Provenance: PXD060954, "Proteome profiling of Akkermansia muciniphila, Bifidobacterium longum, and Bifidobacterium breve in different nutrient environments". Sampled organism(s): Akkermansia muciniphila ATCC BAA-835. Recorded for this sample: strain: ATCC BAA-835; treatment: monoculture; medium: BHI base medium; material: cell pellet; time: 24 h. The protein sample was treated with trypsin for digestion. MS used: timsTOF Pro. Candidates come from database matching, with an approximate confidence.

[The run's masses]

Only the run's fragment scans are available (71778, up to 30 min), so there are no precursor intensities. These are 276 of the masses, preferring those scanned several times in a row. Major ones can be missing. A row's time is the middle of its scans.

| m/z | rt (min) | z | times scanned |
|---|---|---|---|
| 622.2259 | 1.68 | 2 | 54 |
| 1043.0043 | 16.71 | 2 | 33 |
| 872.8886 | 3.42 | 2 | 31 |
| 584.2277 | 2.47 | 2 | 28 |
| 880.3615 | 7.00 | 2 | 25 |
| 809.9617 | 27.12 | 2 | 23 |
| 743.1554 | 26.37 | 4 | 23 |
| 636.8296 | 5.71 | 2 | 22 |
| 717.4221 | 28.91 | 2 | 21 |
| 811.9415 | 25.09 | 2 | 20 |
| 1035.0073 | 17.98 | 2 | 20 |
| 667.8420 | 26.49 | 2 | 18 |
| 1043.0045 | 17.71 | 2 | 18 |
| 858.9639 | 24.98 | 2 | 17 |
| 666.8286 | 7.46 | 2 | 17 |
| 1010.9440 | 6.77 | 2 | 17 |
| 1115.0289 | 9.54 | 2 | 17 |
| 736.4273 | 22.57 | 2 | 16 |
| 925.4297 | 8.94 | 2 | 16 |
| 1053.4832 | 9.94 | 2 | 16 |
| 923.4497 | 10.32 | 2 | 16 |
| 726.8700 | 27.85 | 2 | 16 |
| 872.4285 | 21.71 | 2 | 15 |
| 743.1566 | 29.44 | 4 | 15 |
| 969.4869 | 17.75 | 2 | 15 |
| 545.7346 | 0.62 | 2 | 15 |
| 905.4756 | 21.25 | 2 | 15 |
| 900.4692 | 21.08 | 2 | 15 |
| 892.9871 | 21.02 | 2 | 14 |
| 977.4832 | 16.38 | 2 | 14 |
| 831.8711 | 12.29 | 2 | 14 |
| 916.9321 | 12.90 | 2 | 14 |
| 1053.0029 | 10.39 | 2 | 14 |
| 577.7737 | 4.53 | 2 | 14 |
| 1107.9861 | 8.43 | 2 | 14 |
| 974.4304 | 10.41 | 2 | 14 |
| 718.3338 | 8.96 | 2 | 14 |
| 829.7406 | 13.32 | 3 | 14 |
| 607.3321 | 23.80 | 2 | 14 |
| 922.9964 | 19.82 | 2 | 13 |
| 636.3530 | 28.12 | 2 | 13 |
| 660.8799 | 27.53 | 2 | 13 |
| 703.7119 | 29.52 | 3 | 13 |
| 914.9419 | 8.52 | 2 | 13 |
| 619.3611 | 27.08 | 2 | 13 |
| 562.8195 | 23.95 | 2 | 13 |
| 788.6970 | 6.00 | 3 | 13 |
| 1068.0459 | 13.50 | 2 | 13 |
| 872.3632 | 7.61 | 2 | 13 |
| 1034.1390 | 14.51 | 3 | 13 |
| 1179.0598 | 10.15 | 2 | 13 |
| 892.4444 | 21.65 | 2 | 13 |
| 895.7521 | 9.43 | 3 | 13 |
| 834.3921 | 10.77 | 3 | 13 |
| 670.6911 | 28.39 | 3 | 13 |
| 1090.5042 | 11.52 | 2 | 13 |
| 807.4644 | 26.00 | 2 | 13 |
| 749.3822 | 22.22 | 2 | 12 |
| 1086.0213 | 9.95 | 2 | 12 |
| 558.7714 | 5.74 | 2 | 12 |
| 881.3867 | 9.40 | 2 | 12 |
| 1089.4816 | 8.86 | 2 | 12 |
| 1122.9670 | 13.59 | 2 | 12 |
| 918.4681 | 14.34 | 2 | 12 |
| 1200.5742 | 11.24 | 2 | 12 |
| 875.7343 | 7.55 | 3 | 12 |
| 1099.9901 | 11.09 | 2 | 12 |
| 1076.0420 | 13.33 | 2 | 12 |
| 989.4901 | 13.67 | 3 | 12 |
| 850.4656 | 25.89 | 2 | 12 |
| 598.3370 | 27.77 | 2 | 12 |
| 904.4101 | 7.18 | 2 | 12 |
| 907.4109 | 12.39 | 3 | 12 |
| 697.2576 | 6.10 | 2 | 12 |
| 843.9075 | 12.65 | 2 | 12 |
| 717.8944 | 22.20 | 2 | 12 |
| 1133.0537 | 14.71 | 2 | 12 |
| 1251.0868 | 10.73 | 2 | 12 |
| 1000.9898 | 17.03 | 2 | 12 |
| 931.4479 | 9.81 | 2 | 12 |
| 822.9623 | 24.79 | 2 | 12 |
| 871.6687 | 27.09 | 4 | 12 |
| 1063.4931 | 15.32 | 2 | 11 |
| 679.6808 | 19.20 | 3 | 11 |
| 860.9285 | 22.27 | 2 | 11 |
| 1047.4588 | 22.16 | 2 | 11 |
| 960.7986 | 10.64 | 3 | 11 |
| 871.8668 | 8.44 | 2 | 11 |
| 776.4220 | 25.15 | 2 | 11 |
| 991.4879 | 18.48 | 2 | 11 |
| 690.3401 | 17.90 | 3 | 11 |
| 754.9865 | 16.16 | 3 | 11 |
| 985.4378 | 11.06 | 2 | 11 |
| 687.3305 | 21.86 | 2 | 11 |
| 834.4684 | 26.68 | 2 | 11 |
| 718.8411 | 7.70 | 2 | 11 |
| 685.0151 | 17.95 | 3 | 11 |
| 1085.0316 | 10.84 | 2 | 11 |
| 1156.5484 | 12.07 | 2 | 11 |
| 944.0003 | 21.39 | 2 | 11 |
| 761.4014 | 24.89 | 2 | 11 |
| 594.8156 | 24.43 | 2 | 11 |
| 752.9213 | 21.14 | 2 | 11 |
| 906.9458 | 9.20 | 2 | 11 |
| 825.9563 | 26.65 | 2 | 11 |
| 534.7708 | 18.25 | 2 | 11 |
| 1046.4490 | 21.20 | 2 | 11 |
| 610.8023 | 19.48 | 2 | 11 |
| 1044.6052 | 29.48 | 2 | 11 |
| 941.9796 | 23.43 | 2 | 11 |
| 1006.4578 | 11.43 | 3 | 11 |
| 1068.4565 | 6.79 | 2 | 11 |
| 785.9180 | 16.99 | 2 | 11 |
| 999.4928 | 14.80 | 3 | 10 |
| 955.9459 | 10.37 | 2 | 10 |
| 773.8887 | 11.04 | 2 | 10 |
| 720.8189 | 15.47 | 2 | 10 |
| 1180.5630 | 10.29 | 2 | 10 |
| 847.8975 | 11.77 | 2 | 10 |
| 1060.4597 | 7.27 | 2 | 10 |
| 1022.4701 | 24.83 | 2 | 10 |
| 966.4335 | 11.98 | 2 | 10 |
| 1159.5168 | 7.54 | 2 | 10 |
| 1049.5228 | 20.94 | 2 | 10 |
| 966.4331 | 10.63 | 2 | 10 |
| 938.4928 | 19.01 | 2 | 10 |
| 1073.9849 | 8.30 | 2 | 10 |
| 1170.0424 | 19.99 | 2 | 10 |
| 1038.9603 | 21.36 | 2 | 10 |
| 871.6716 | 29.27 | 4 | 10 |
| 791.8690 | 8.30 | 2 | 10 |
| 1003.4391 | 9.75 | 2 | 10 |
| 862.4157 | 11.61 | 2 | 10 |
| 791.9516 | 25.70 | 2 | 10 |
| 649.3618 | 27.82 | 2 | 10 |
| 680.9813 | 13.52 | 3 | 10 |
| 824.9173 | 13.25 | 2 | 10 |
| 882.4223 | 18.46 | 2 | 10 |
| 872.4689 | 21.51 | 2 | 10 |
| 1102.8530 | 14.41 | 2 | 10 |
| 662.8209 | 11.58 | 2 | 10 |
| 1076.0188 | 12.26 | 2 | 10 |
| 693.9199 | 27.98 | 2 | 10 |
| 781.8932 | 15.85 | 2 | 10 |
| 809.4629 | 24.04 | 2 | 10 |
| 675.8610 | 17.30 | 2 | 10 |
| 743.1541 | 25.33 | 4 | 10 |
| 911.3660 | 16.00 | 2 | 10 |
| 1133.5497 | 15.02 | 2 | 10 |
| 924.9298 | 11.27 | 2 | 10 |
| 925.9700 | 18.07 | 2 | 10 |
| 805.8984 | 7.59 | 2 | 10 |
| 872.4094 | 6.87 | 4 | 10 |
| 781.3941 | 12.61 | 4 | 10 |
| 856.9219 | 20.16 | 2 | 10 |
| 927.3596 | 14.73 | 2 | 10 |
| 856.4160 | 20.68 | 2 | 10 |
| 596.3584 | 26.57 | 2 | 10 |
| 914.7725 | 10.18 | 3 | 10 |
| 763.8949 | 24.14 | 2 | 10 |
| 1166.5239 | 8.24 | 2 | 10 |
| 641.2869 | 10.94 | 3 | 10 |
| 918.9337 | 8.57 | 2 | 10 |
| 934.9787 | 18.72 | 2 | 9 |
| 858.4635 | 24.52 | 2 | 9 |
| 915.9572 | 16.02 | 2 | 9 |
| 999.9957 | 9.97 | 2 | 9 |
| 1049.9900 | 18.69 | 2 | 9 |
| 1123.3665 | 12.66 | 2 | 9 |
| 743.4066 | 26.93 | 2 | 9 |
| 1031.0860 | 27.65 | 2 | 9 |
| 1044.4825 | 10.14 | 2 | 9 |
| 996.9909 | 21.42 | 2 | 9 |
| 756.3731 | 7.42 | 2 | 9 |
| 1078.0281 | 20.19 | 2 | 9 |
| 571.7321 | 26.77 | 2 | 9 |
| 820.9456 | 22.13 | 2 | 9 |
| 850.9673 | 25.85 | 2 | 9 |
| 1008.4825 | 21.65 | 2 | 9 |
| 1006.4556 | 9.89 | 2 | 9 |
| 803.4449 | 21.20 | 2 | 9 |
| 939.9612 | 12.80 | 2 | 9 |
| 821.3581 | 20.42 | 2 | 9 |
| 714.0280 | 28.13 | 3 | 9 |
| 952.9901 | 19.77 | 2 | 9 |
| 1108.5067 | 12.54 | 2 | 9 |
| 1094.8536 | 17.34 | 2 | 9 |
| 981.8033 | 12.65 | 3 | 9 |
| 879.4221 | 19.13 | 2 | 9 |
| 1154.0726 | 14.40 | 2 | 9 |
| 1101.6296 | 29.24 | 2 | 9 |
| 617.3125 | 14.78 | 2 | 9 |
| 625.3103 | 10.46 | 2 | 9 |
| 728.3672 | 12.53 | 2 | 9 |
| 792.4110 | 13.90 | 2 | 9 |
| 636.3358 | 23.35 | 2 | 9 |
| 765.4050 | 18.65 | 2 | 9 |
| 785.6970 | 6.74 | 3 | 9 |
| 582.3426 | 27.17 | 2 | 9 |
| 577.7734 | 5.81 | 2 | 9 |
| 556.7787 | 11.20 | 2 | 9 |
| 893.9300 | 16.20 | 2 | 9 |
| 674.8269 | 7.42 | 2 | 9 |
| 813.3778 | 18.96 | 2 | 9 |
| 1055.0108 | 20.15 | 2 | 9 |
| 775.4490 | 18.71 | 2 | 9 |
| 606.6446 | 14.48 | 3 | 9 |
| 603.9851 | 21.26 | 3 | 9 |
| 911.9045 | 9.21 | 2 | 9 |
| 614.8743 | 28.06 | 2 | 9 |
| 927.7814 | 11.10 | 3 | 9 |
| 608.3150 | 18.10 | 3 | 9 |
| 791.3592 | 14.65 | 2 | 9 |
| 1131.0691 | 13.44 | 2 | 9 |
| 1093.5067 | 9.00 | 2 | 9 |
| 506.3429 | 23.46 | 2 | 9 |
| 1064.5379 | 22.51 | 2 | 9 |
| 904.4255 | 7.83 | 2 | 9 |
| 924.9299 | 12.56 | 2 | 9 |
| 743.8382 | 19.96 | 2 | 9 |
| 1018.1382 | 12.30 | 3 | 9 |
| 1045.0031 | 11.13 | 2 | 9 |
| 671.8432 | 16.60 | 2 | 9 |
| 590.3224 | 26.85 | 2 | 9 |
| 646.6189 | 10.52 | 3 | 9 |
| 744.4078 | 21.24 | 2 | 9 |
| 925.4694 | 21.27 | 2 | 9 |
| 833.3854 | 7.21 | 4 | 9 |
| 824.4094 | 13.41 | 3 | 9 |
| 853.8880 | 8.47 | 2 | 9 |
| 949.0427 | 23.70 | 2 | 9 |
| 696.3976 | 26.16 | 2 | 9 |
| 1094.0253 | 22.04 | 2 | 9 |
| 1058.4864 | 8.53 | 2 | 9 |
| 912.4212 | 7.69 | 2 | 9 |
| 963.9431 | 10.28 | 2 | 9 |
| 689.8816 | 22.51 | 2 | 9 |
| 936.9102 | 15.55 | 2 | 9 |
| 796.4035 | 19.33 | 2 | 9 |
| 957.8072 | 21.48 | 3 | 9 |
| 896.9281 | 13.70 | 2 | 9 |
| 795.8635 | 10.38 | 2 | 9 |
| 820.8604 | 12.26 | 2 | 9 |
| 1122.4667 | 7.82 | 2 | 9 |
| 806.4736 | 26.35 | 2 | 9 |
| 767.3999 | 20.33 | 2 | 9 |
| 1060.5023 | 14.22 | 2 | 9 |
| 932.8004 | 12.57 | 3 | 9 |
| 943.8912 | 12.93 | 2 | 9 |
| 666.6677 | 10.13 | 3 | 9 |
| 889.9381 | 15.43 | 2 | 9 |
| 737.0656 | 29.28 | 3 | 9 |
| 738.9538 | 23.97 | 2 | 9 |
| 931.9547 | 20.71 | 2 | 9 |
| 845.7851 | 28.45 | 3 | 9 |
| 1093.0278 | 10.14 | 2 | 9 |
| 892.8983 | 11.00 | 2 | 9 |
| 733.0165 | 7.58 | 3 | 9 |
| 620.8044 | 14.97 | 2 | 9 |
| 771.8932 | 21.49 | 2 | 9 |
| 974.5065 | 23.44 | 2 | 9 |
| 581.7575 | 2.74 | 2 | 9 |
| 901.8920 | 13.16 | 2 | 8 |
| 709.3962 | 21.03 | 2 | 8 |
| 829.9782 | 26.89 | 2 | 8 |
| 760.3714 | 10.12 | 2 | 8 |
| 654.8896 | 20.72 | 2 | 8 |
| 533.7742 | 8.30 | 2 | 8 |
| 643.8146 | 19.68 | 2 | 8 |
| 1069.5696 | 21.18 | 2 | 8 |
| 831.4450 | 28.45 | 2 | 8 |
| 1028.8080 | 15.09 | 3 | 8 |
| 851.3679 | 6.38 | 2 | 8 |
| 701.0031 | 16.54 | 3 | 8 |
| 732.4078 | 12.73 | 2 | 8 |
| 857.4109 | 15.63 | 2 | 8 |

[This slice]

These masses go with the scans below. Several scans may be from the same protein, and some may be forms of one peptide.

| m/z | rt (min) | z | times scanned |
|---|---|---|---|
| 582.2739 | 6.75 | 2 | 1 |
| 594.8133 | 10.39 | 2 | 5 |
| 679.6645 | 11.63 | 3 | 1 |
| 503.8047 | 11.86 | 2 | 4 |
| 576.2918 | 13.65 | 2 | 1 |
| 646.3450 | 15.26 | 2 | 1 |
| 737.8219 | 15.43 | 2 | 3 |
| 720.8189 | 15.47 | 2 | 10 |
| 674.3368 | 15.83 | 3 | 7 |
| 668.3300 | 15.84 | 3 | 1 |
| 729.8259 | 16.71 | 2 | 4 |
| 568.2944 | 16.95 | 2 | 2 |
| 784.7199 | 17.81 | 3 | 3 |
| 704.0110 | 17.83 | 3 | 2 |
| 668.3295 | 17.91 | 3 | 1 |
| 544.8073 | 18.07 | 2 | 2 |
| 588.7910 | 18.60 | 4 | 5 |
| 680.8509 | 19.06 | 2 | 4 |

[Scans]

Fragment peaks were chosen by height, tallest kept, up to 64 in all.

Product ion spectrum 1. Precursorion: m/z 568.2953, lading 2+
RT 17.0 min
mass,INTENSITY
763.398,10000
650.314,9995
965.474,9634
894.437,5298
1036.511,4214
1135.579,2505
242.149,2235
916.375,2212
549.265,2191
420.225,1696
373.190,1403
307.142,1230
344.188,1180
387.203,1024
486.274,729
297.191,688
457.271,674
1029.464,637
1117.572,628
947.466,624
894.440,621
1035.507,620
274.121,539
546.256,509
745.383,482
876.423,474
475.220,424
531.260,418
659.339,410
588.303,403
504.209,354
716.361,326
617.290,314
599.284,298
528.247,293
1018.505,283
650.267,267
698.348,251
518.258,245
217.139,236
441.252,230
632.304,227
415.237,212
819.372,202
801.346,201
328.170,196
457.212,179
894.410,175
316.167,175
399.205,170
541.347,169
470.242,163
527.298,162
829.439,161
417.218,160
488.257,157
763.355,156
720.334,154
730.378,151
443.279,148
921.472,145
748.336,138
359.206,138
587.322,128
Fragment ions: {"242.149": "b3", "274.121": "int(LC[+57.0215])", "307.142": "y2", "316.167": "int(AML)", "373.190": "b4", "387.203": "int(AAML)", "417.218": "int(AMLT)", "420.225": "y3", "475.220": "int(MLTE)", "486.274": "b5", "504.209": "int(TELC[+57.0215])", "531.260": "y4-H2O", "549.265": "y4", "587.322": "b6", "632.304": "y5-H2O", "650.314": "y5", "698.348": "b7-H2O", "716.361": "b7", "745.383": "y6-H2O", "763.398": "y6", "829.439": "b8", "876.423": "y7-H2O", "894.440": "y7", "947.466": "y8-H2O", "965.474": "y8", "1018.505": "y9-H2O", "1036.511": "y9", "1135.579": "precursor"}
Suggested sequence: VAAMLTELC[+57.0215]K
ID confidence: 0.99
From: Transcriptional regulator, MarR family with acetyltransferase activity (Amuc_0834, B2UQD2)

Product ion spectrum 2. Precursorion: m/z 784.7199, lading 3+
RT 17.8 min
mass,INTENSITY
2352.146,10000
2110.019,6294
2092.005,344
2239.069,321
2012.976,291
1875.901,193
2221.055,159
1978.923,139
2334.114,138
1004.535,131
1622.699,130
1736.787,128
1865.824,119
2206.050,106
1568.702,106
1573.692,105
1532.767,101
Fragment ions: {"1004.535": "y8", "1532.767": "y12", "1865.824": "b15", "1875.901": "y15", "1978.923": "b16", "2012.976": "y16", "2092.005": "b17", "2110.019": "y17", "2206.050": "b18", "2221.055": "y18-H2O", "2239.069": "y18", "2352.146": "precursor"}
Suggested sequence: IEPHDLDYLDHPQEYIINK
ID confidence: 0.99
From: Transcriptional regulator, MarR family with acetyltransferase activity (Amuc_0834, B2UQD2)

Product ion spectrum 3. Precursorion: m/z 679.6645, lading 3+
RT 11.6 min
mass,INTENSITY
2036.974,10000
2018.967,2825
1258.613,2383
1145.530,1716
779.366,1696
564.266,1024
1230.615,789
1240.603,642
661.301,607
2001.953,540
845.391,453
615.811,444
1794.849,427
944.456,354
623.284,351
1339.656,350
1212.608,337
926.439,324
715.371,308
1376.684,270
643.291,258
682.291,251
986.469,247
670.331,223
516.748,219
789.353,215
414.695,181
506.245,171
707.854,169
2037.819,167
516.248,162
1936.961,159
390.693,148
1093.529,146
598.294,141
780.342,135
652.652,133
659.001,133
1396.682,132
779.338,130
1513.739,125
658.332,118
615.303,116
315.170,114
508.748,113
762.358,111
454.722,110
Fragment ions: {"516.248": "b10^2", "564.266": "b11-H2O^2", "623.284": "y5", "643.291": "b6-H2O", "658.332": "precursor-CH4SO^3", "661.301": "b6", "707.854": "b14^2", "715.371": "y7-CH4SO", "779.366": "y7", "845.391": "b8", "926.439": "b9-H2O", "944.456": "b9", "1093.529": "y10", "1145.530": "b11", "1230.615": "a12", "1240.603": "b12-H2O", "1258.613": "b12", "1376.684": "y13", "1396.682": "b14-H2O", "1513.739": "y14", "1794.849": "y17", "2036.974": "precursor"}
Suggested sequence: EIGHSHPSVSNIVGEM[+15.9949]TAR
ID confidence: 0.99
From: Transcriptional regulator, MarR family with acetyltransferase activity (Amuc_0834, B2UQD2)

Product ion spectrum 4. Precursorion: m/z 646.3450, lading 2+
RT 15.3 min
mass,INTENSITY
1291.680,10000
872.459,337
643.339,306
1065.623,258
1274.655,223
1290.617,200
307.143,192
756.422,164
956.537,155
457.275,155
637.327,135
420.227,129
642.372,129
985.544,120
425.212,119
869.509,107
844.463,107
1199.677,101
Against scan 1, the neutral mass is about 156.10 Da heavier. Recurring here: scan 1's y2 and y3. Shifted by that mass: scan 1's b5 to 642.372 (b6 here), b7 to 872.459 (b8 here), b8 to 985.544 (b9 here).
Fragment ions: {"307.143": "y2", "420.227": "y3", "642.372": "b6", "844.463": "a8", "872.459": "b8", "985.544": "b9", "1291.680": "precursor"}
Suggested sequence: RVAAMLTELC[+57.0215]K
ID confidence: 0.90
From: Transcriptional regulator, MarR family with acetyltransferase activity (Amuc_0834, B2UQD2)

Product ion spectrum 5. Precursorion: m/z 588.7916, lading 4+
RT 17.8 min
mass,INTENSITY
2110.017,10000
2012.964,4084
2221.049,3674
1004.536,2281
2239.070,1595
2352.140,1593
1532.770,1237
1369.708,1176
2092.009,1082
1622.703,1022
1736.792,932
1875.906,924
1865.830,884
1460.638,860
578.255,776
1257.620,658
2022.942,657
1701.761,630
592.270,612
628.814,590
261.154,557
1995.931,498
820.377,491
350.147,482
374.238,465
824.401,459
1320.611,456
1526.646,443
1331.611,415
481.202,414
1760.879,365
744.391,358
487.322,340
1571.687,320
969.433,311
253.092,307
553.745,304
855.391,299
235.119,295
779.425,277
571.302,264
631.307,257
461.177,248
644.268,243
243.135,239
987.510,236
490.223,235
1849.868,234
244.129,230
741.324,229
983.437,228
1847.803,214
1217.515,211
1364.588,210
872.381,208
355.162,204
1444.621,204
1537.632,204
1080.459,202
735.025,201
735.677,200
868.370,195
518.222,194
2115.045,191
Same neutral mass as scan 2, in a different charge state and at about the same time. Shared peaks include that scan's b15, b17, y8, y12, y15, y16, y17 and y18.
Fragment ions: {"235.119": "int(PH)", "243.135": "b2", "244.129": "y2-NH3", "253.092": "int(HD)", "261.154": "y2", "350.147": "int(PHD)", "355.162": "int(PQE)", "374.238": "y3", "481.202": "int(HDLD)", "487.322": "y4", "518.222": "int(PQEY)", "571.302": "y9^2", "578.255": "int(PHDLD)", "592.270": "b5", "628.814": "y10^2", "631.307": "int(PQEYI)", "744.391": "int(PQEYII)", "779.425": "y6", "820.377": "b7", "824.401": "y13^2", "983.437": "b8", "987.510": "y8-NH3", "1004.536": "y8", "1369.708": "y11", "1532.770": "y12", "1760.879": "y14", "1847.803": "b15-H2O", "1865.830": "b15", "1875.906": "y15", "1995.931": "y16-NH3", "2012.964": "y16", "2092.009": "b17", "2110.017": "y17", "2221.049": "y18-H2O", "2239.070": "y18", "2352.140": "precursor"}
Suggested sequence: IEPHDLDYLDHPQEYIINK
ID confidence: 0.99
From: Transcriptional regulator, MarR family with acetyltransferase activity (Amuc_0834, B2UQD2)

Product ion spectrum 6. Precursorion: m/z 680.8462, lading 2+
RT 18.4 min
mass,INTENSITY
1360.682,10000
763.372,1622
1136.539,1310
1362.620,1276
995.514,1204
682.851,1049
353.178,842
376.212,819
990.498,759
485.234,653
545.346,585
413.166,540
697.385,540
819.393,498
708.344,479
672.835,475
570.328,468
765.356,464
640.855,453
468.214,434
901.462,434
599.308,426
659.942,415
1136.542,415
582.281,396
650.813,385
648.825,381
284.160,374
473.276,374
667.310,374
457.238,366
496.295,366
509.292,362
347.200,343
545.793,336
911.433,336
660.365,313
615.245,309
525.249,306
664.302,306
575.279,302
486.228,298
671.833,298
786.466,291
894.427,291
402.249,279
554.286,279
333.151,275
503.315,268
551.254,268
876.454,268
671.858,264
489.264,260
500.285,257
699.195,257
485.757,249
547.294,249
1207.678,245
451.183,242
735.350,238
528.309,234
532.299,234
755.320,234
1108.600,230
Fragment ions: {"284.160": "b3", "347.200": "y3", "353.178": "b4-H2O", "457.238": "a5", "485.234": "b5", "664.302": "y6", "671.833": "precursor-H2O^2", "697.385": "b7", "763.372": "y7", "876.454": "y8", "990.498": "y9", "1360.682": "precursor"}
Suggested sequence: PSVSNIVGEMTAR
ID confidence: 0.99
From: Transcriptional regulator, MarR family with acetyltransferase activity (Amuc_0834, B2UQD2)

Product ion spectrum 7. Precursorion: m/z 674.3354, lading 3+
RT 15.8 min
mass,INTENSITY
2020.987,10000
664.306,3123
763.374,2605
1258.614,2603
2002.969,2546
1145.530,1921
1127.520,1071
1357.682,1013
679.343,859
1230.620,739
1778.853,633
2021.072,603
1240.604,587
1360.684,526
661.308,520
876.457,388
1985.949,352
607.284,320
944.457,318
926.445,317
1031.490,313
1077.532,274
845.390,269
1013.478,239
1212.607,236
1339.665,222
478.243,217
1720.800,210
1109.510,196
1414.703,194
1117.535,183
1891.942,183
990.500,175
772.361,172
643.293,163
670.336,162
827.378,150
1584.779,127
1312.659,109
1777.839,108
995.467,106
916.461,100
Against scan 3, the neutral mass is about 15.99 Da lighter. Shared peaks include that scan's b6, b8, b9, b11 and b12. Moved by the same mass: that scan's y5 to 607.284, y7 to 763.374, y10 to 1077.532, y13 to 1360.684, y17 to 1778.853.
Fragment ions: {"478.243": "y4", "607.284": "y5", "643.293": "b6-H2O", "661.308": "b6", "664.306": "y6", "670.336": "b13-H2O^2", "679.343": "b13^2", "763.374": "y7", "827.378": "b8-H2O", "845.390": "b8", "876.457": "y8", "916.461": "a9", "926.445": "b9-H2O", "944.457": "b9", "990.500": "y9", "1013.478": "b10-H2O", "1031.490": "b10", "1077.532": "y10", "1117.535": "a11", "1127.520": "b11-H2O", "1145.530": "b11", "1230.620": "a12", "1240.604": "b12-H2O", "1258.614": "b12", "1339.665": "b13-H2O", "1357.682": "b13", "1360.684": "y13", "1414.703": "b14", "1584.779": "y15", "1778.853": "y17", "1891.942": "y18", "2020.987": "precursor"}
Suggested sequence: EIGHSHPSVSNIVGEMTAR
ID confidence: 0.99
From: Transcriptional regulator, MarR family with acetyltransferase activity (Amuc_0834, B2UQD2)

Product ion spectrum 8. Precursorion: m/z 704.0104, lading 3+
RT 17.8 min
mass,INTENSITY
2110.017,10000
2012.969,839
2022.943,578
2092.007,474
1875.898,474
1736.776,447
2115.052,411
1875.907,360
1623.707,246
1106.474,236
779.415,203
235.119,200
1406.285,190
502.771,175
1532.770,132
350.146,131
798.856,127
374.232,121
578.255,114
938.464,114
Relative to scan 5, the neutral mass is about 242.13 Da lighter. The peaks in common include that scan's y6, y12, y15 and y16. Shifted by that mass: scan 5's b5 to 350.146 (b3 here), b7 to 578.255 (b5 here), b15 to 1623.707 (b13 here).
Fragment ions: {"235.119": "b2", "350.146": "b3", "502.771": "y8^2", "578.255": "b5", "779.415": "y6", "938.464": "y15^2", "1106.474": "b9", "1532.770": "y12", "1623.707": "b13", "1736.776": "b14", "1875.907": "y15", "2012.969": "y16", "2110.017": "precursor"}
Suggested sequence: PHDLDYLDHPQEYIINK
ID confidence: 0.99
From: Transcriptional regulator, MarR family with acetyltransferase activity (Amuc_0834, B2UQD2)

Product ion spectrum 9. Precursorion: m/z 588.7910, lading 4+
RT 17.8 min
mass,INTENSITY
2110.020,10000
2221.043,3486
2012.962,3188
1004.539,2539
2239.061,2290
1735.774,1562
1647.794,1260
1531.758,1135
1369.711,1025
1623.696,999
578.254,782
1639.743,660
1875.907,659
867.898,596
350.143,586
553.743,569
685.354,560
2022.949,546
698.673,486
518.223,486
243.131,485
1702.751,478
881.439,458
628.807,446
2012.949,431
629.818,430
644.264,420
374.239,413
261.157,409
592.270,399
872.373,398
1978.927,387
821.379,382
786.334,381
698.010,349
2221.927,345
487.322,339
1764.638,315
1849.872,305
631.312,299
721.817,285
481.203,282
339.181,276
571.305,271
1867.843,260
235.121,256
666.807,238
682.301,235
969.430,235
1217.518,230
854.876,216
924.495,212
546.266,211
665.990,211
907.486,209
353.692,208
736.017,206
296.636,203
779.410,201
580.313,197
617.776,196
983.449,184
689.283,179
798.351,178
The same precursor as scan 5 and at about the same time. Recurring here: that scan's y8, y9^2, y10^2, y11, y15, y16, y17 and y18.
Fragment ions: {"235.121": "int(PH)", "243.131": "b2", "261.157": "y2", "296.636": "b5^2", "350.143": "int(PHD)", "374.239": "y3", "481.203": "int(HDLD)", "487.322": "y4", "518.223": "int(PQEY)", "571.305": "y9^2", "578.254": "int(PHDLD)", "592.270": "b5", "628.807": "y10^2", "631.312": "int(PQEYI)", "685.354": "y11^2", "698.010": "b17^3", "736.017": "b18^3", "907.486": "y7", "983.449": "b8", "1004.539": "y8", "1369.711": "y11", "1647.794": "y13", "1702.751": "b14", "1875.907": "y15", "1978.927": "b16", "2012.962": "y16", "2110.020": "y17", "2221.043": "y18-H2O", "2239.061": "y18"}
Suggested sequence: IEPHDLDYLDHPQEYIINK
ID confidence: 0.99
From: Transcriptional regulator, MarR family with acetyltransferase activity (Amuc_0834, B2UQD2)

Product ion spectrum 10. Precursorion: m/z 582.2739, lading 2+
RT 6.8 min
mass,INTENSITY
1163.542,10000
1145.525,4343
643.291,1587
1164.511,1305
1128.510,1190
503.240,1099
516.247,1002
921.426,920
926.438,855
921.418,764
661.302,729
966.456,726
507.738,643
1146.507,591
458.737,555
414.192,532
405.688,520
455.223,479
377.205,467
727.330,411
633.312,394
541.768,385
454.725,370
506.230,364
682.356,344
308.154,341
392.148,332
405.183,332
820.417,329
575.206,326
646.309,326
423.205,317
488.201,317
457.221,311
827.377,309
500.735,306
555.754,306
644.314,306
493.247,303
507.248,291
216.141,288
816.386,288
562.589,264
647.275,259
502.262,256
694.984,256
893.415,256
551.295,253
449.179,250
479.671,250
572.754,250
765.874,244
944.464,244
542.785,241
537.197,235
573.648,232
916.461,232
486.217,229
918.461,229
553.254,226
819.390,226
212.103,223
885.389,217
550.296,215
Against scan 7, the neutral mass is about 857.45 Da lighter. Recurring here: scan 7's b6 and b9. Moved by the same mass: scan 7's y13 to 503.240 (y5 here), y15 to 727.330 (y7 here), y17 to 921.418 (y9 here).
Fragment ions: {"414.192": "b8-H2O^2", "423.205": "b8^2", "486.217": "y5-NH3", "503.240": "y5", "506.230": "b5-H2O", "507.248": "b10-H2O^2", "516.247": "b10^2", "633.312": "a6", "643.291": "b6-H2O", "661.302": "b6", "727.330": "y7", "827.377": "b8-H2O", "916.461": "a9", "921.418": "y9", "926.438": "b9-H2O", "944.464": "b9", "1163.542": "precursor"}
Suggested sequence: EIGHSHPSVSN
ID confidence: 0.99
From: Transcriptional regulator, MarR family with acetyltransferase activity (Amuc_0834, B2UQD2)

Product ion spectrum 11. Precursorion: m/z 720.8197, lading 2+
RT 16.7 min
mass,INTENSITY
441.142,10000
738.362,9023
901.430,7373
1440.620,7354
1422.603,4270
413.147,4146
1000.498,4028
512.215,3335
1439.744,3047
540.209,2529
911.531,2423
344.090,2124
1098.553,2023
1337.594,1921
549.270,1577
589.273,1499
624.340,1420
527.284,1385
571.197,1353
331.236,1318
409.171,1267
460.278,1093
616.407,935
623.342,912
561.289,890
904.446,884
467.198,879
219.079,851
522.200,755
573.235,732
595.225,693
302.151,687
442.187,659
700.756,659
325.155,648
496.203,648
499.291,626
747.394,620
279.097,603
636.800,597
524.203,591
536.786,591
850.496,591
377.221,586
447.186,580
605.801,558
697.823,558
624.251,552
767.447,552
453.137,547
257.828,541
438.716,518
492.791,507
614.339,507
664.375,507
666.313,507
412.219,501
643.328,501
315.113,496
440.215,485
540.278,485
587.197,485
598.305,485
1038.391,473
Fragment ions: {"279.097": "int(YD)", "331.236": "y3", "344.090": "b3", "409.171": "int(D[-18.0106]DPV)", "413.147": "a4", "441.142": "b4", "460.278": "y4", "512.215": "a5", "522.200": "b5-H2O", "540.209": "b5", "540.278": "y9-H2O^2", "549.270": "y9^2", "623.342": "y5", "738.362": "y6", "901.430": "y7", "1000.498": "y8"}
Suggested sequence: MD[-18.0106]DPVYDYELAK
ID confidence: 0.45
Alternative assignments: MDD[-18.0106]PVYDYELAK [0.45]
From: Transcriptional regulator, MarR family with acetyltransferase activity (Amuc_0834, B2UQD2)

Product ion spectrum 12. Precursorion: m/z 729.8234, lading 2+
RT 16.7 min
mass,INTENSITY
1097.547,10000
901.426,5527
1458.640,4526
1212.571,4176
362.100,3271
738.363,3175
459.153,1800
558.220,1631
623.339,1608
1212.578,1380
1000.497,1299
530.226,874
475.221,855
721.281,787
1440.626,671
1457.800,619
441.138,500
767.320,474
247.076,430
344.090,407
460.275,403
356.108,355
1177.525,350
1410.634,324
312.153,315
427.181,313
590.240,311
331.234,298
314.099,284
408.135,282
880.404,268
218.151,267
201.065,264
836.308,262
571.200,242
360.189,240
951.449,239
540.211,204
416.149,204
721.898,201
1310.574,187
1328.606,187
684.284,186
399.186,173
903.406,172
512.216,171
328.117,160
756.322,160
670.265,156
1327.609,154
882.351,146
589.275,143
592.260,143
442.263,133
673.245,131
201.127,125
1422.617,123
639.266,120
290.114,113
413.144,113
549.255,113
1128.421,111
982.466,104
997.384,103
Fragment ions: {"201.127": "y2-NH3", "218.151": "y2", "247.076": "b2", "312.153": "int(DPV)", "331.234": "y3", "344.090": "b3-H2O", "360.189": "int(PVY)", "362.100": "b3", "427.181": "int(DDPV)", "441.138": "b4-H2O", "442.263": "y4-H2O", "459.153": "b4", "460.275": "y4", "475.221": "int(DPVY)", "530.226": "a5", "540.211": "b5-H2O", "558.220": "b5", "571.200": "int(YDYE)", "623.339": "y5", "721.281": "b6", "738.363": "y6", "767.320": "int(PVYDYE)", "836.308": "b7", "901.426": "y7", "1000.497": "y8", "1097.547": "y9", "1128.421": "b9", "1212.578": "y10", "1310.574": "y11-NH3", "1327.609": "y11", "1328.606": "y11 isotope", "1458.640": "precursor"}
Suggested sequence: MDDPVYDYELAK
ID confidence: 0.99
From: Transcriptional regulator, MarR family with acetyltransferase activity (Amuc_0834, B2UQD2)

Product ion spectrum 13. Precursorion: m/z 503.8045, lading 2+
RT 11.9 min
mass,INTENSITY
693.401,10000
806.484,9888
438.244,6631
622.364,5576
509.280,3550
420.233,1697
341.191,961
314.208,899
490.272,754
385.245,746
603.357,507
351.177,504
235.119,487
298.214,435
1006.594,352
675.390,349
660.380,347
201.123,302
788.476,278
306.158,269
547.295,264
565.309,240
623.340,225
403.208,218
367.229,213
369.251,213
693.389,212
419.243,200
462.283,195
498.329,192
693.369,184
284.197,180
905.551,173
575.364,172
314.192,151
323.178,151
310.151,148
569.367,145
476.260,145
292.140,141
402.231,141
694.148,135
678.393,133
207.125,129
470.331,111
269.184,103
Fragment ions: {"201.123": "b2", "207.125": "int(PH-CO)", "235.119": "int(PH)", "284.197": "int(VIA)", "292.140": "int(PHG)", "314.208": "b3", "341.191": "y3", "367.229": "b4-H2O", "369.251": "int(IALA)", "385.245": "b4", "420.233": "y4-H2O", "438.244": "y4", "470.331": "a5", "498.329": "b5", "509.280": "y5", "569.367": "b6", "622.364": "y6", "693.401": "y7", "806.484": "y8", "905.551": "y9", "1006.594": "precursor"}
Suggested sequence: TVIALAPHGK
ID confidence: 0.99
From: Transcriptional regulator, MarR family with acetyltransferase activity (Amuc_0834, B2UQD2)

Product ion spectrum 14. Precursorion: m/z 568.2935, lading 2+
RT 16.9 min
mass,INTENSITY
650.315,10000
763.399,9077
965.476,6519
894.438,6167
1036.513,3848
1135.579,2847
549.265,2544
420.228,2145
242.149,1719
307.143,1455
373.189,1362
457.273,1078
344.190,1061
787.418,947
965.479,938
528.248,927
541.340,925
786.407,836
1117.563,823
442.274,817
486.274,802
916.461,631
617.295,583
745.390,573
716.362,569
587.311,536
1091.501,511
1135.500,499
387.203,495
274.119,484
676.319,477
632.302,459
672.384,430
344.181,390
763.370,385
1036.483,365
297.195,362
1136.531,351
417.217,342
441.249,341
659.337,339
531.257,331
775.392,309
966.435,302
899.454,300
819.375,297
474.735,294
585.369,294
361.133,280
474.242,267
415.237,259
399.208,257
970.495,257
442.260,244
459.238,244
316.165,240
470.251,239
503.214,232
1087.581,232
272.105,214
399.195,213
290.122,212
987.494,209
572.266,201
Same precursor as scan 1 and at about the same time. Recurring here: that scan's y2, y3, y4, y5, y6, y7, y8 and y9.
Fragment ions: {"242.149": "b3", "274.119": "int(LC[+57.0215])", "307.143": "y2", "344.181": "int(LTE)", "373.189": "b4", "387.203": "int(AAML)", "417.217": "int(AMLT)", "420.228": "y3", "474.242": "y8-H2O^2", "486.274": "b5", "531.257": "y4-H2O", "549.265": "y4", "632.302": "y5-H2O", "650.315": "y5", "716.362": "b7", "745.390": "y6-H2O", "763.399": "y6", "894.438": "y7", "965.479": "y8", "1036.513": "y9", "1135.579": "precursor"}
Suggested sequence: VAAMLTELC[+57.0215]K
ID confidence: 0.99
From: Transcriptional regulator, MarR family with acetyltransferase activity (Amuc_0834, B2UQD2)

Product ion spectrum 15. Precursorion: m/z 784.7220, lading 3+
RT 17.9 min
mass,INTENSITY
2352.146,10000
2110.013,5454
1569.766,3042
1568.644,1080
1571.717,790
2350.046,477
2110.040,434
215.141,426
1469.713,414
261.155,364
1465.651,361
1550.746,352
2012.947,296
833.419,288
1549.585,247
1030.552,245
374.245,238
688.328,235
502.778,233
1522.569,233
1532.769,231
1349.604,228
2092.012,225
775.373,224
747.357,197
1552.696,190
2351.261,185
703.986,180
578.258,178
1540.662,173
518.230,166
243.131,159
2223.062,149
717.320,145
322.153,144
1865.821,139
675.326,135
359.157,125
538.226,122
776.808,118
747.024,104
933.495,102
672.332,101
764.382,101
The same precursor as scan 2 and at about the same time. Recurring here: that scan's b15, b17, y12, y16 and y17.
Fragment ions: {"215.141": "a2", "243.131": "b2", "261.155": "y2", "374.245": "y3", "502.778": "y8^2", "578.258": "int(PHDLD)", "747.024": "y18^3", "747.357": "y18^3 isotope", "1532.769": "y12", "1865.821": "b15", "2012.947": "y16", "2092.012": "b17", "2110.013": "y17", "2352.146": "precursor"}
Suggested sequence: IEPHDLDYLDHPQEYIINK
ID confidence: 0.90
From: Transcriptional regulator, MarR family with acetyltransferase activity (Amuc_0834, B2UQD2)
Looks chimeric with: FFENPVVSSAVESR/2 at m/z 784.39, with b4 538.226, b7 833.419, y9 933.495, y10 1030.552

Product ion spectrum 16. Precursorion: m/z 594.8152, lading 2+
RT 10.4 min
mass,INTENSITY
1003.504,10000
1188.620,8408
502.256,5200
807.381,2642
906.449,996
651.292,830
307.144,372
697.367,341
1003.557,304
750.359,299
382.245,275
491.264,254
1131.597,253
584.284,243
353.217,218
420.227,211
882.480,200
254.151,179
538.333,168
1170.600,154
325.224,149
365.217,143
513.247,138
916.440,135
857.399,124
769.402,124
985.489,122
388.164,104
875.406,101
Fragment ions: {"254.151": "int(PVG)", "307.144": "y2", "325.224": "int(KPV)", "353.217": "int(PVGV)", "365.217": "b4-NH3", "382.245": "b4", "388.164": "int(GVC[+57.0215]A)", "420.227": "y3", "491.264": "y4", "502.256": "y9^2", "513.247": "b10-NH3^2", "538.333": "b6", "584.284": "int(PVGVC[+57.0215]A)", "651.292": "y5", "750.359": "y6", "769.402": "b8", "807.381": "y7", "882.480": "b9", "906.449": "y8", "1003.504": "y9", "1131.597": "y10", "1188.620": "precursor"}
Suggested sequence: GKPVGVC[+57.0215]ALC[+57.0215]K
ID confidence: 0.99
From: Transcriptional regulator, MarR family with acetyltransferase activity (Amuc_0834, B2UQD2)

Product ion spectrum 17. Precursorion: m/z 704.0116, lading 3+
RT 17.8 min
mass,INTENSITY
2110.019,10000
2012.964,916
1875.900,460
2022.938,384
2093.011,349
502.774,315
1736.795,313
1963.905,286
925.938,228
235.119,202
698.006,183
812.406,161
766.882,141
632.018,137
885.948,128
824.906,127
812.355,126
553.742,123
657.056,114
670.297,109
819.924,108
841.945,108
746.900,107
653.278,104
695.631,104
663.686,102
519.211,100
Same precursor as scan 8 and at about the same time. Recurring here: that scan's b2, b14, y8^2, y15 and y16.
Fragment ions: {"235.119": "b2", "502.774": "y8^2", "553.742": "b9^2", "698.006": "precursor-H2O^3", "766.882": "y12^2", "812.355": "b13^2", "1736.795": "b14", "1875.900": "y15", "1963.905": "b16", "2012.964": "y16", "2110.019": "precursor"}
Suggested sequence: PHDLDYLDHPQEYIINK
ID confidence: 0.90
From: Transcriptional regulator, MarR family with acetyltransferase activity (Amuc_0834, B2UQD2)

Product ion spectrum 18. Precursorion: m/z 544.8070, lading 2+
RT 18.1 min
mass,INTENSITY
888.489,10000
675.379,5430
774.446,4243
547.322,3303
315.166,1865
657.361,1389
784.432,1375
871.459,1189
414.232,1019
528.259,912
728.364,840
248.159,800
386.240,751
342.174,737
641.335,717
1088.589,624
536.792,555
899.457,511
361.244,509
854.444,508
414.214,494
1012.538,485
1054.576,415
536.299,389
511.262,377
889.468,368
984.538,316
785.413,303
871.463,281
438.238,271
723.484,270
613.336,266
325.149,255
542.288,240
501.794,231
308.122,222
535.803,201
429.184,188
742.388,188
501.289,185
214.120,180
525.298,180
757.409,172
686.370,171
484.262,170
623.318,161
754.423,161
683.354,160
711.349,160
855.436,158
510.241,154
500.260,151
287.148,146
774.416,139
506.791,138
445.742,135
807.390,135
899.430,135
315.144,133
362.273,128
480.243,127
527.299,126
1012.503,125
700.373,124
Fragment ions: {"248.159": "y2", "287.148": "int(QW-CO)", "315.144": "int(QW)", "315.166": "b3", "342.174": "int(NVQ)", "361.244": "y3", "386.240": "a4", "414.214": "int(VQW)", "414.232": "b4", "501.289": "y8^2", "501.794": "y8^2 isotope", "535.803": "precursor-H2O^2", "542.288": "b5", "547.322": "y4", "675.379": "y5", "700.373": "a6", "711.349": "b6-NH3", "728.364": "b6", "774.446": "y6", "871.463": "y7-NH3", "888.489": "y7", "984.538": "y8-NH3"}
Suggested sequence: SLNVQWITK
ID confidence: 0.99
From: Transcriptional regulator, MarR family with acetyltransferase activity (Amuc_0834, B2UQD2)

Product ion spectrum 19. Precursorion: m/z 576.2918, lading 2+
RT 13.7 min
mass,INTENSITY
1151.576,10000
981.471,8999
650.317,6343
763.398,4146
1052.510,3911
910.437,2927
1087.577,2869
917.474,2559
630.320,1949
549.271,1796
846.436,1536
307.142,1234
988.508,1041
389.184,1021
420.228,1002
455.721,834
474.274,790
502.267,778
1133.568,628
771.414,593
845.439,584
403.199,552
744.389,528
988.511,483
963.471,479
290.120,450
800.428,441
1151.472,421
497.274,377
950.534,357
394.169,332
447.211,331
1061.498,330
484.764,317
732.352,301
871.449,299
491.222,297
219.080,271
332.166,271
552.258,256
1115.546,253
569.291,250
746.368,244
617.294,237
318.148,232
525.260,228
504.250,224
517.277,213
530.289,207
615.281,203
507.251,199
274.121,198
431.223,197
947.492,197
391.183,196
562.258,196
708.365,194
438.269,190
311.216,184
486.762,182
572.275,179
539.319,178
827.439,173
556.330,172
Relative to scan 1, this peptide measures about 15.99 Da heavier. The peaks in common include that scan's y2, y3, y4, y5 and y6. Shifted by that mass: scan 1's b4 to 389.184, b5 to 502.267, b7 to 732.352, b8 to 845.439, y7 to 910.437.
Fragment ions: {"219.080": "int(AM[+15.9949])", "274.121": "int(LC[+57.0215])", "290.120": "y2-NH3", "307.142": "y2", "389.184": "b4", "403.199": "y3-NH3", "420.228": "y3", "438.269": "b5-CH4SO", "447.211": "y7-NH3^2", "455.721": "y7^2", "474.274": "a5", "502.267": "b5", "539.319": "b6-CH4SO", "549.271": "y4", "650.317": "y5", "732.352": "b7", "746.368": "y6-NH3", "763.398": "y6", "827.439": "b8-H2O", "845.439": "b8", "846.436": "y7-CH4SO", "910.437": "y7", "917.474": "y8-CH4SO", "963.471": "y8-H2O", "981.471": "y8", "988.511": "y9-CH4SO", "1052.510": "y9", "1151.576": "precursor"}
Suggested sequence: VAAM[+15.9949]LTELC[+57.0215]K
ID confidence: 0.99
From: Transcriptional regulator, MarR family with acetyltransferase activity (Amuc_0834, B2UQD2)

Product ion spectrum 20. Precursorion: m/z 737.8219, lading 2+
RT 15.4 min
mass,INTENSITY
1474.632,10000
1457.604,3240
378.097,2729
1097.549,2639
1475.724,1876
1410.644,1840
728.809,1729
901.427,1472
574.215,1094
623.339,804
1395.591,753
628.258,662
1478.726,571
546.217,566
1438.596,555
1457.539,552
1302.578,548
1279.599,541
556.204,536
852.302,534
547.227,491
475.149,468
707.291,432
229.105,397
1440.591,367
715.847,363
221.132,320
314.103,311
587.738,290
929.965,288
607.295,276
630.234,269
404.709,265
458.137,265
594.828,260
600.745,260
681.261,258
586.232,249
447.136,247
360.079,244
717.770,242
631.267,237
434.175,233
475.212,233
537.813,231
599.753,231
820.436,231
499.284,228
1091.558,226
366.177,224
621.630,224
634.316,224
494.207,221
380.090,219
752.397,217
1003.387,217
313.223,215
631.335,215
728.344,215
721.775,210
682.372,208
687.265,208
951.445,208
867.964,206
Against scan 12, this peptide measures about 16.00 Da heavier. Shared peaks include scan 12's y5, y7 and y9. Shifted by that mass: that scan's b3 to 378.097, b4 to 475.149, b5 to 574.215, b7 to 852.302.
Fragment ions: {"313.223": "y3-H2O", "378.097": "b3", "475.149": "b4", "556.204": "b5-H2O", "574.215": "b5", "623.339": "y5", "852.302": "b7", "901.427": "y7", "1097.549": "y9", "1474.632": "precursor"}
Suggested sequence: M[+15.9949]DDPVYDYELAK
ID confidence: 0.90
From: Transcriptional regulator, MarR family with acetyltransferase activity (Amuc_0834, B2UQD2)

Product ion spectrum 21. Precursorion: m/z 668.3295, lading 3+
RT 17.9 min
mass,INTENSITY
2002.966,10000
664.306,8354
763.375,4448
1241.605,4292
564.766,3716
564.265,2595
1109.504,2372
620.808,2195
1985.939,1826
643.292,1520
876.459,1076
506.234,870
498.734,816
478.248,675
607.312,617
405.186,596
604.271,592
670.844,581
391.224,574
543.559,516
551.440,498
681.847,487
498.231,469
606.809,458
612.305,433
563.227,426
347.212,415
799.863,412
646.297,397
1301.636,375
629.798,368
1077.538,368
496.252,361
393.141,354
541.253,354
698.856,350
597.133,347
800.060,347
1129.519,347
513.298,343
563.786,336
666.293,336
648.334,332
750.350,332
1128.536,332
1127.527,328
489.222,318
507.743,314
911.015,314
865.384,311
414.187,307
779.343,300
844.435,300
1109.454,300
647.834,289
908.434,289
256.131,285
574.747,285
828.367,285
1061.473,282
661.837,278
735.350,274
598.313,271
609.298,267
Against scan 7, the neutral mass is about 18.02 Da lighter. Shared peaks include that scan's y4, y6, y7, y8 and y10. Moved by the same mass: scan 7's b6 to 643.292, b11 to 1127.527.
Fragment ions: {"405.186": "b8-H2O^2", "414.187": "b8^2", "478.248": "y4", "498.231": "b10-H2O^2", "506.234": "b5", "564.265": "b11^2", "612.305": "b12-NH3^2", "620.808": "b12^2", "643.292": "b6", "646.297": "y6-H2O", "661.837": "b13-NH3^2", "664.306": "y6", "698.856": "b14^2", "763.375": "y7", "876.459": "y8", "908.434": "b9-H2O", "1077.538": "y10", "1109.504": "b11-H2O", "1127.527": "b11", "1128.536": "b11 isotope", "2002.966": "precursor"}
Suggested sequence: [-18.0106]-EIGHSHPSVSNIVGEMTAR
ID confidence: 0.65
From: Transcriptional regulator, MarR family with acetyltransferase activity (Amuc_0834, B2UQD2), if the peptide is right

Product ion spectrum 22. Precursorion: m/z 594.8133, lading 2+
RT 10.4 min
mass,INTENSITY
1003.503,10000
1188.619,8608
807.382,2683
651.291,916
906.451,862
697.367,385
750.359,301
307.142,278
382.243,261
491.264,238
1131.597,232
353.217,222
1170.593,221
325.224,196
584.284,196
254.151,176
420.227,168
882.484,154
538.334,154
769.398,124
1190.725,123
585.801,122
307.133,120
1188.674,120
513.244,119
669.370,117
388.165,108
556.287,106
Same precursor as scan 16 and at about the same time. Shared peaks include scan 16's y3, y4, y5, y6, y7, y8, y9 and y10.
Fragment ions: {"254.151": "int(PVG)", "307.142": "y2", "325.224": "int(KPV)", "353.217": "int(PVGV)", "382.243": "b4", "388.165": "int(GVC[+57.0215]A)", "420.227": "y3", "491.264": "y4", "513.244": "b10-NH3^2", "538.334": "b6", "584.284": "int(PVGVC[+57.0215]A)", "651.291": "y5", "750.359": "y6", "769.398": "b8", "807.382": "y7", "882.484": "b9", "906.451": "y8", "1003.503": "y9", "1131.597": "y10", "1188.619": "precursor"}
Suggested sequence: GKPVGVC[+57.0215]ALC[+57.0215]K
ID confidence: 0.99
From: Transcriptional regulator, MarR family with acetyltransferase activity (Amuc_0834, B2UQD2)

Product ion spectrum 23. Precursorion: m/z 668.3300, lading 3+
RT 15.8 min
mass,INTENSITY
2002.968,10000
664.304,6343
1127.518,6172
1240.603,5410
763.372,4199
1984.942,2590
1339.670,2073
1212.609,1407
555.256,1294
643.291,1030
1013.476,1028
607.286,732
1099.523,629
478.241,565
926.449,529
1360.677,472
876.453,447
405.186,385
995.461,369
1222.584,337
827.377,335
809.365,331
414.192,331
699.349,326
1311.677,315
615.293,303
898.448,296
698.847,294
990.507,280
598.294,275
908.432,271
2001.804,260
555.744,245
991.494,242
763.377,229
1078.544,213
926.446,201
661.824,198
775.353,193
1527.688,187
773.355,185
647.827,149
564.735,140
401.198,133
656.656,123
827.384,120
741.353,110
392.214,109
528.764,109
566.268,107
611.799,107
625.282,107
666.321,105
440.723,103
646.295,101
Compared with scan 7, this peptide measures about 18.02 Da lighter. The peaks in common include that scan's y4, y5, y6, y7, y8, y9 and y13. Shifted by that mass: that scan's b6 to 643.291, b8 to 827.377, b9 to 926.449, b10 to 1013.476, b11 to 1127.518.
Fragment ions: {"405.186": "b8-H2O^2", "414.192": "b8^2", "478.241": "y4", "555.256": "b11-H2O^2", "555.744": "b11-NH3^2", "607.286": "y5", "611.799": "b12-H2O^2", "615.293": "a6", "625.282": "b6-H2O", "643.291": "b6", "646.295": "y6-H2O", "661.824": "b13-NH3^2", "664.304": "y6", "698.847": "b14^2", "699.349": "b14^2 isotope", "763.372": "b15^2", "763.377": "y7", "809.365": "b8-H2O", "827.377": "b8", "876.453": "y8", "898.448": "a9", "908.432": "b9-H2O", "926.449": "b9", "990.507": "y9", "995.461": "b10-H2O", "1013.476": "b10", "1099.523": "a11", "1127.518": "b11", "1212.609": "a12", "1222.584": "b12-H2O", "1240.603": "b12", "1311.677": "a13", "1339.670": "b13", "1360.677": "y13", "2002.968": "precursor"}
Suggested sequence: [-18.0106]-EIGHSHPSVSNIVGEMTAR
ID confidence: 0.75
From: Transcriptional regulator, MarR family with acetyltransferase activity (Amuc_0834, B2UQD2), if the peptide is right

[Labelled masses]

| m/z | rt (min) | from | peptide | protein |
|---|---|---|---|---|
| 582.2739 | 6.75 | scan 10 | EIGHSHPSVSN | Transcriptional regulator, MarR family with acetyltransferase activity (B2UQD2) |
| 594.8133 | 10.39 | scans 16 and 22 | GKPVGVC[+57.0215]ALC[+57.0215]K | Transcriptional regulator, MarR family with acetyltransferase activity (B2UQD2) |
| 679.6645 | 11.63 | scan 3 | EIGHSHPSVSNIVGEM[+15.9949]TAR | Transcriptional regulator, MarR family with acetyltransferase activity (B2UQD2) |
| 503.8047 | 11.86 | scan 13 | TVIALAPHGK | Transcriptional regulator, MarR family with acetyltransferase activity (B2UQD2) |
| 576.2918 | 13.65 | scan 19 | VAAM[+15.9949]LTELC[+57.0215]K | Transcriptional regulator, MarR family with acetyltransferase activity (B2UQD2) |
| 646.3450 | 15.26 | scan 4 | RVAAMLTELC[+57.0215]K | Transcriptional regulator, MarR family with acetyltransferase activity (B2UQD2) |
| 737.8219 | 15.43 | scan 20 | M[+15.9949]DDPVYDYELAK | Transcriptional regulator, MarR family with acetyltransferase activity (B2UQD2) |
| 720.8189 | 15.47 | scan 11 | MD[-18.0106]DPVYDYELAK (site uncertain) | Transcriptional regulator, MarR family with acetyltransferase activity (B2UQD2) |
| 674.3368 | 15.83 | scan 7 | EIGHSHPSVSNIVGEMTAR | Transcriptional regulator, MarR family with acetyltransferase activity (B2UQD2) |
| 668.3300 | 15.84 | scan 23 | [-18.0106]-EIGHSHPSVSNIVGEMTAR (uncertain) | Transcriptional regulator, MarR family with acetyltransferase activity (B2UQD2), if the peptide is right |
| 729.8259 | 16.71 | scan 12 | MDDPVYDYELAK | Transcriptional regulator, MarR family with acetyltransferase activity (B2UQD2) |
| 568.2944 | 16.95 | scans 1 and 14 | VAAMLTELC[+57.0215]K | Transcriptional regulator, MarR family with acetyltransferase activity (B2UQD2) |
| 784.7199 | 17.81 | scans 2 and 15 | IEPHDLDYLDHPQEYIINK | Transcriptional regulator, MarR family with acetyltransferase activity (B2UQD2) |
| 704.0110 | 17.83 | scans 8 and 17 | PHDLDYLDHPQEYIINK | Transcriptional regulator, MarR family with acetyltransferase activity (B2UQD2) |
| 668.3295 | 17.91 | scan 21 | [-18.0106]-EIGHSHPSVSNIVGEMTAR (uncertain) | Transcriptional regulator, MarR family with acetyltransferase activity (B2UQD2), if the peptide is right |
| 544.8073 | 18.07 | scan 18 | SLNVQWITK | Transcriptional regulator, MarR family with acetyltransferase activity (B2UQD2) |
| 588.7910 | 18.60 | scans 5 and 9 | IEPHDLDYLDHPQEYIINK | Transcriptional regulator, MarR family with acetyltransferase activity (B2UQD2) |
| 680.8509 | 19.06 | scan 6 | PSVSNIVGEMTAR | Transcriptional regulator, MarR family with acetyltransferase activity (B2UQD2) |

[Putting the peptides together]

- Scans 1, 2, 3, 4, 5, 6, 7, 8, 9, 10, 11, 12, 13, 14, 15, 16, 17, 18, 19, 20 and 22: 11 peptides of Transcriptional regulator, MarR family with acetyltransferase activity (Amuc_0834, B2UQD2). These scans cover residues 63-81, 96-116, 180-188, 192-210 and 221-243 of its 318 residues. Scans 21 and 23 may belong here too.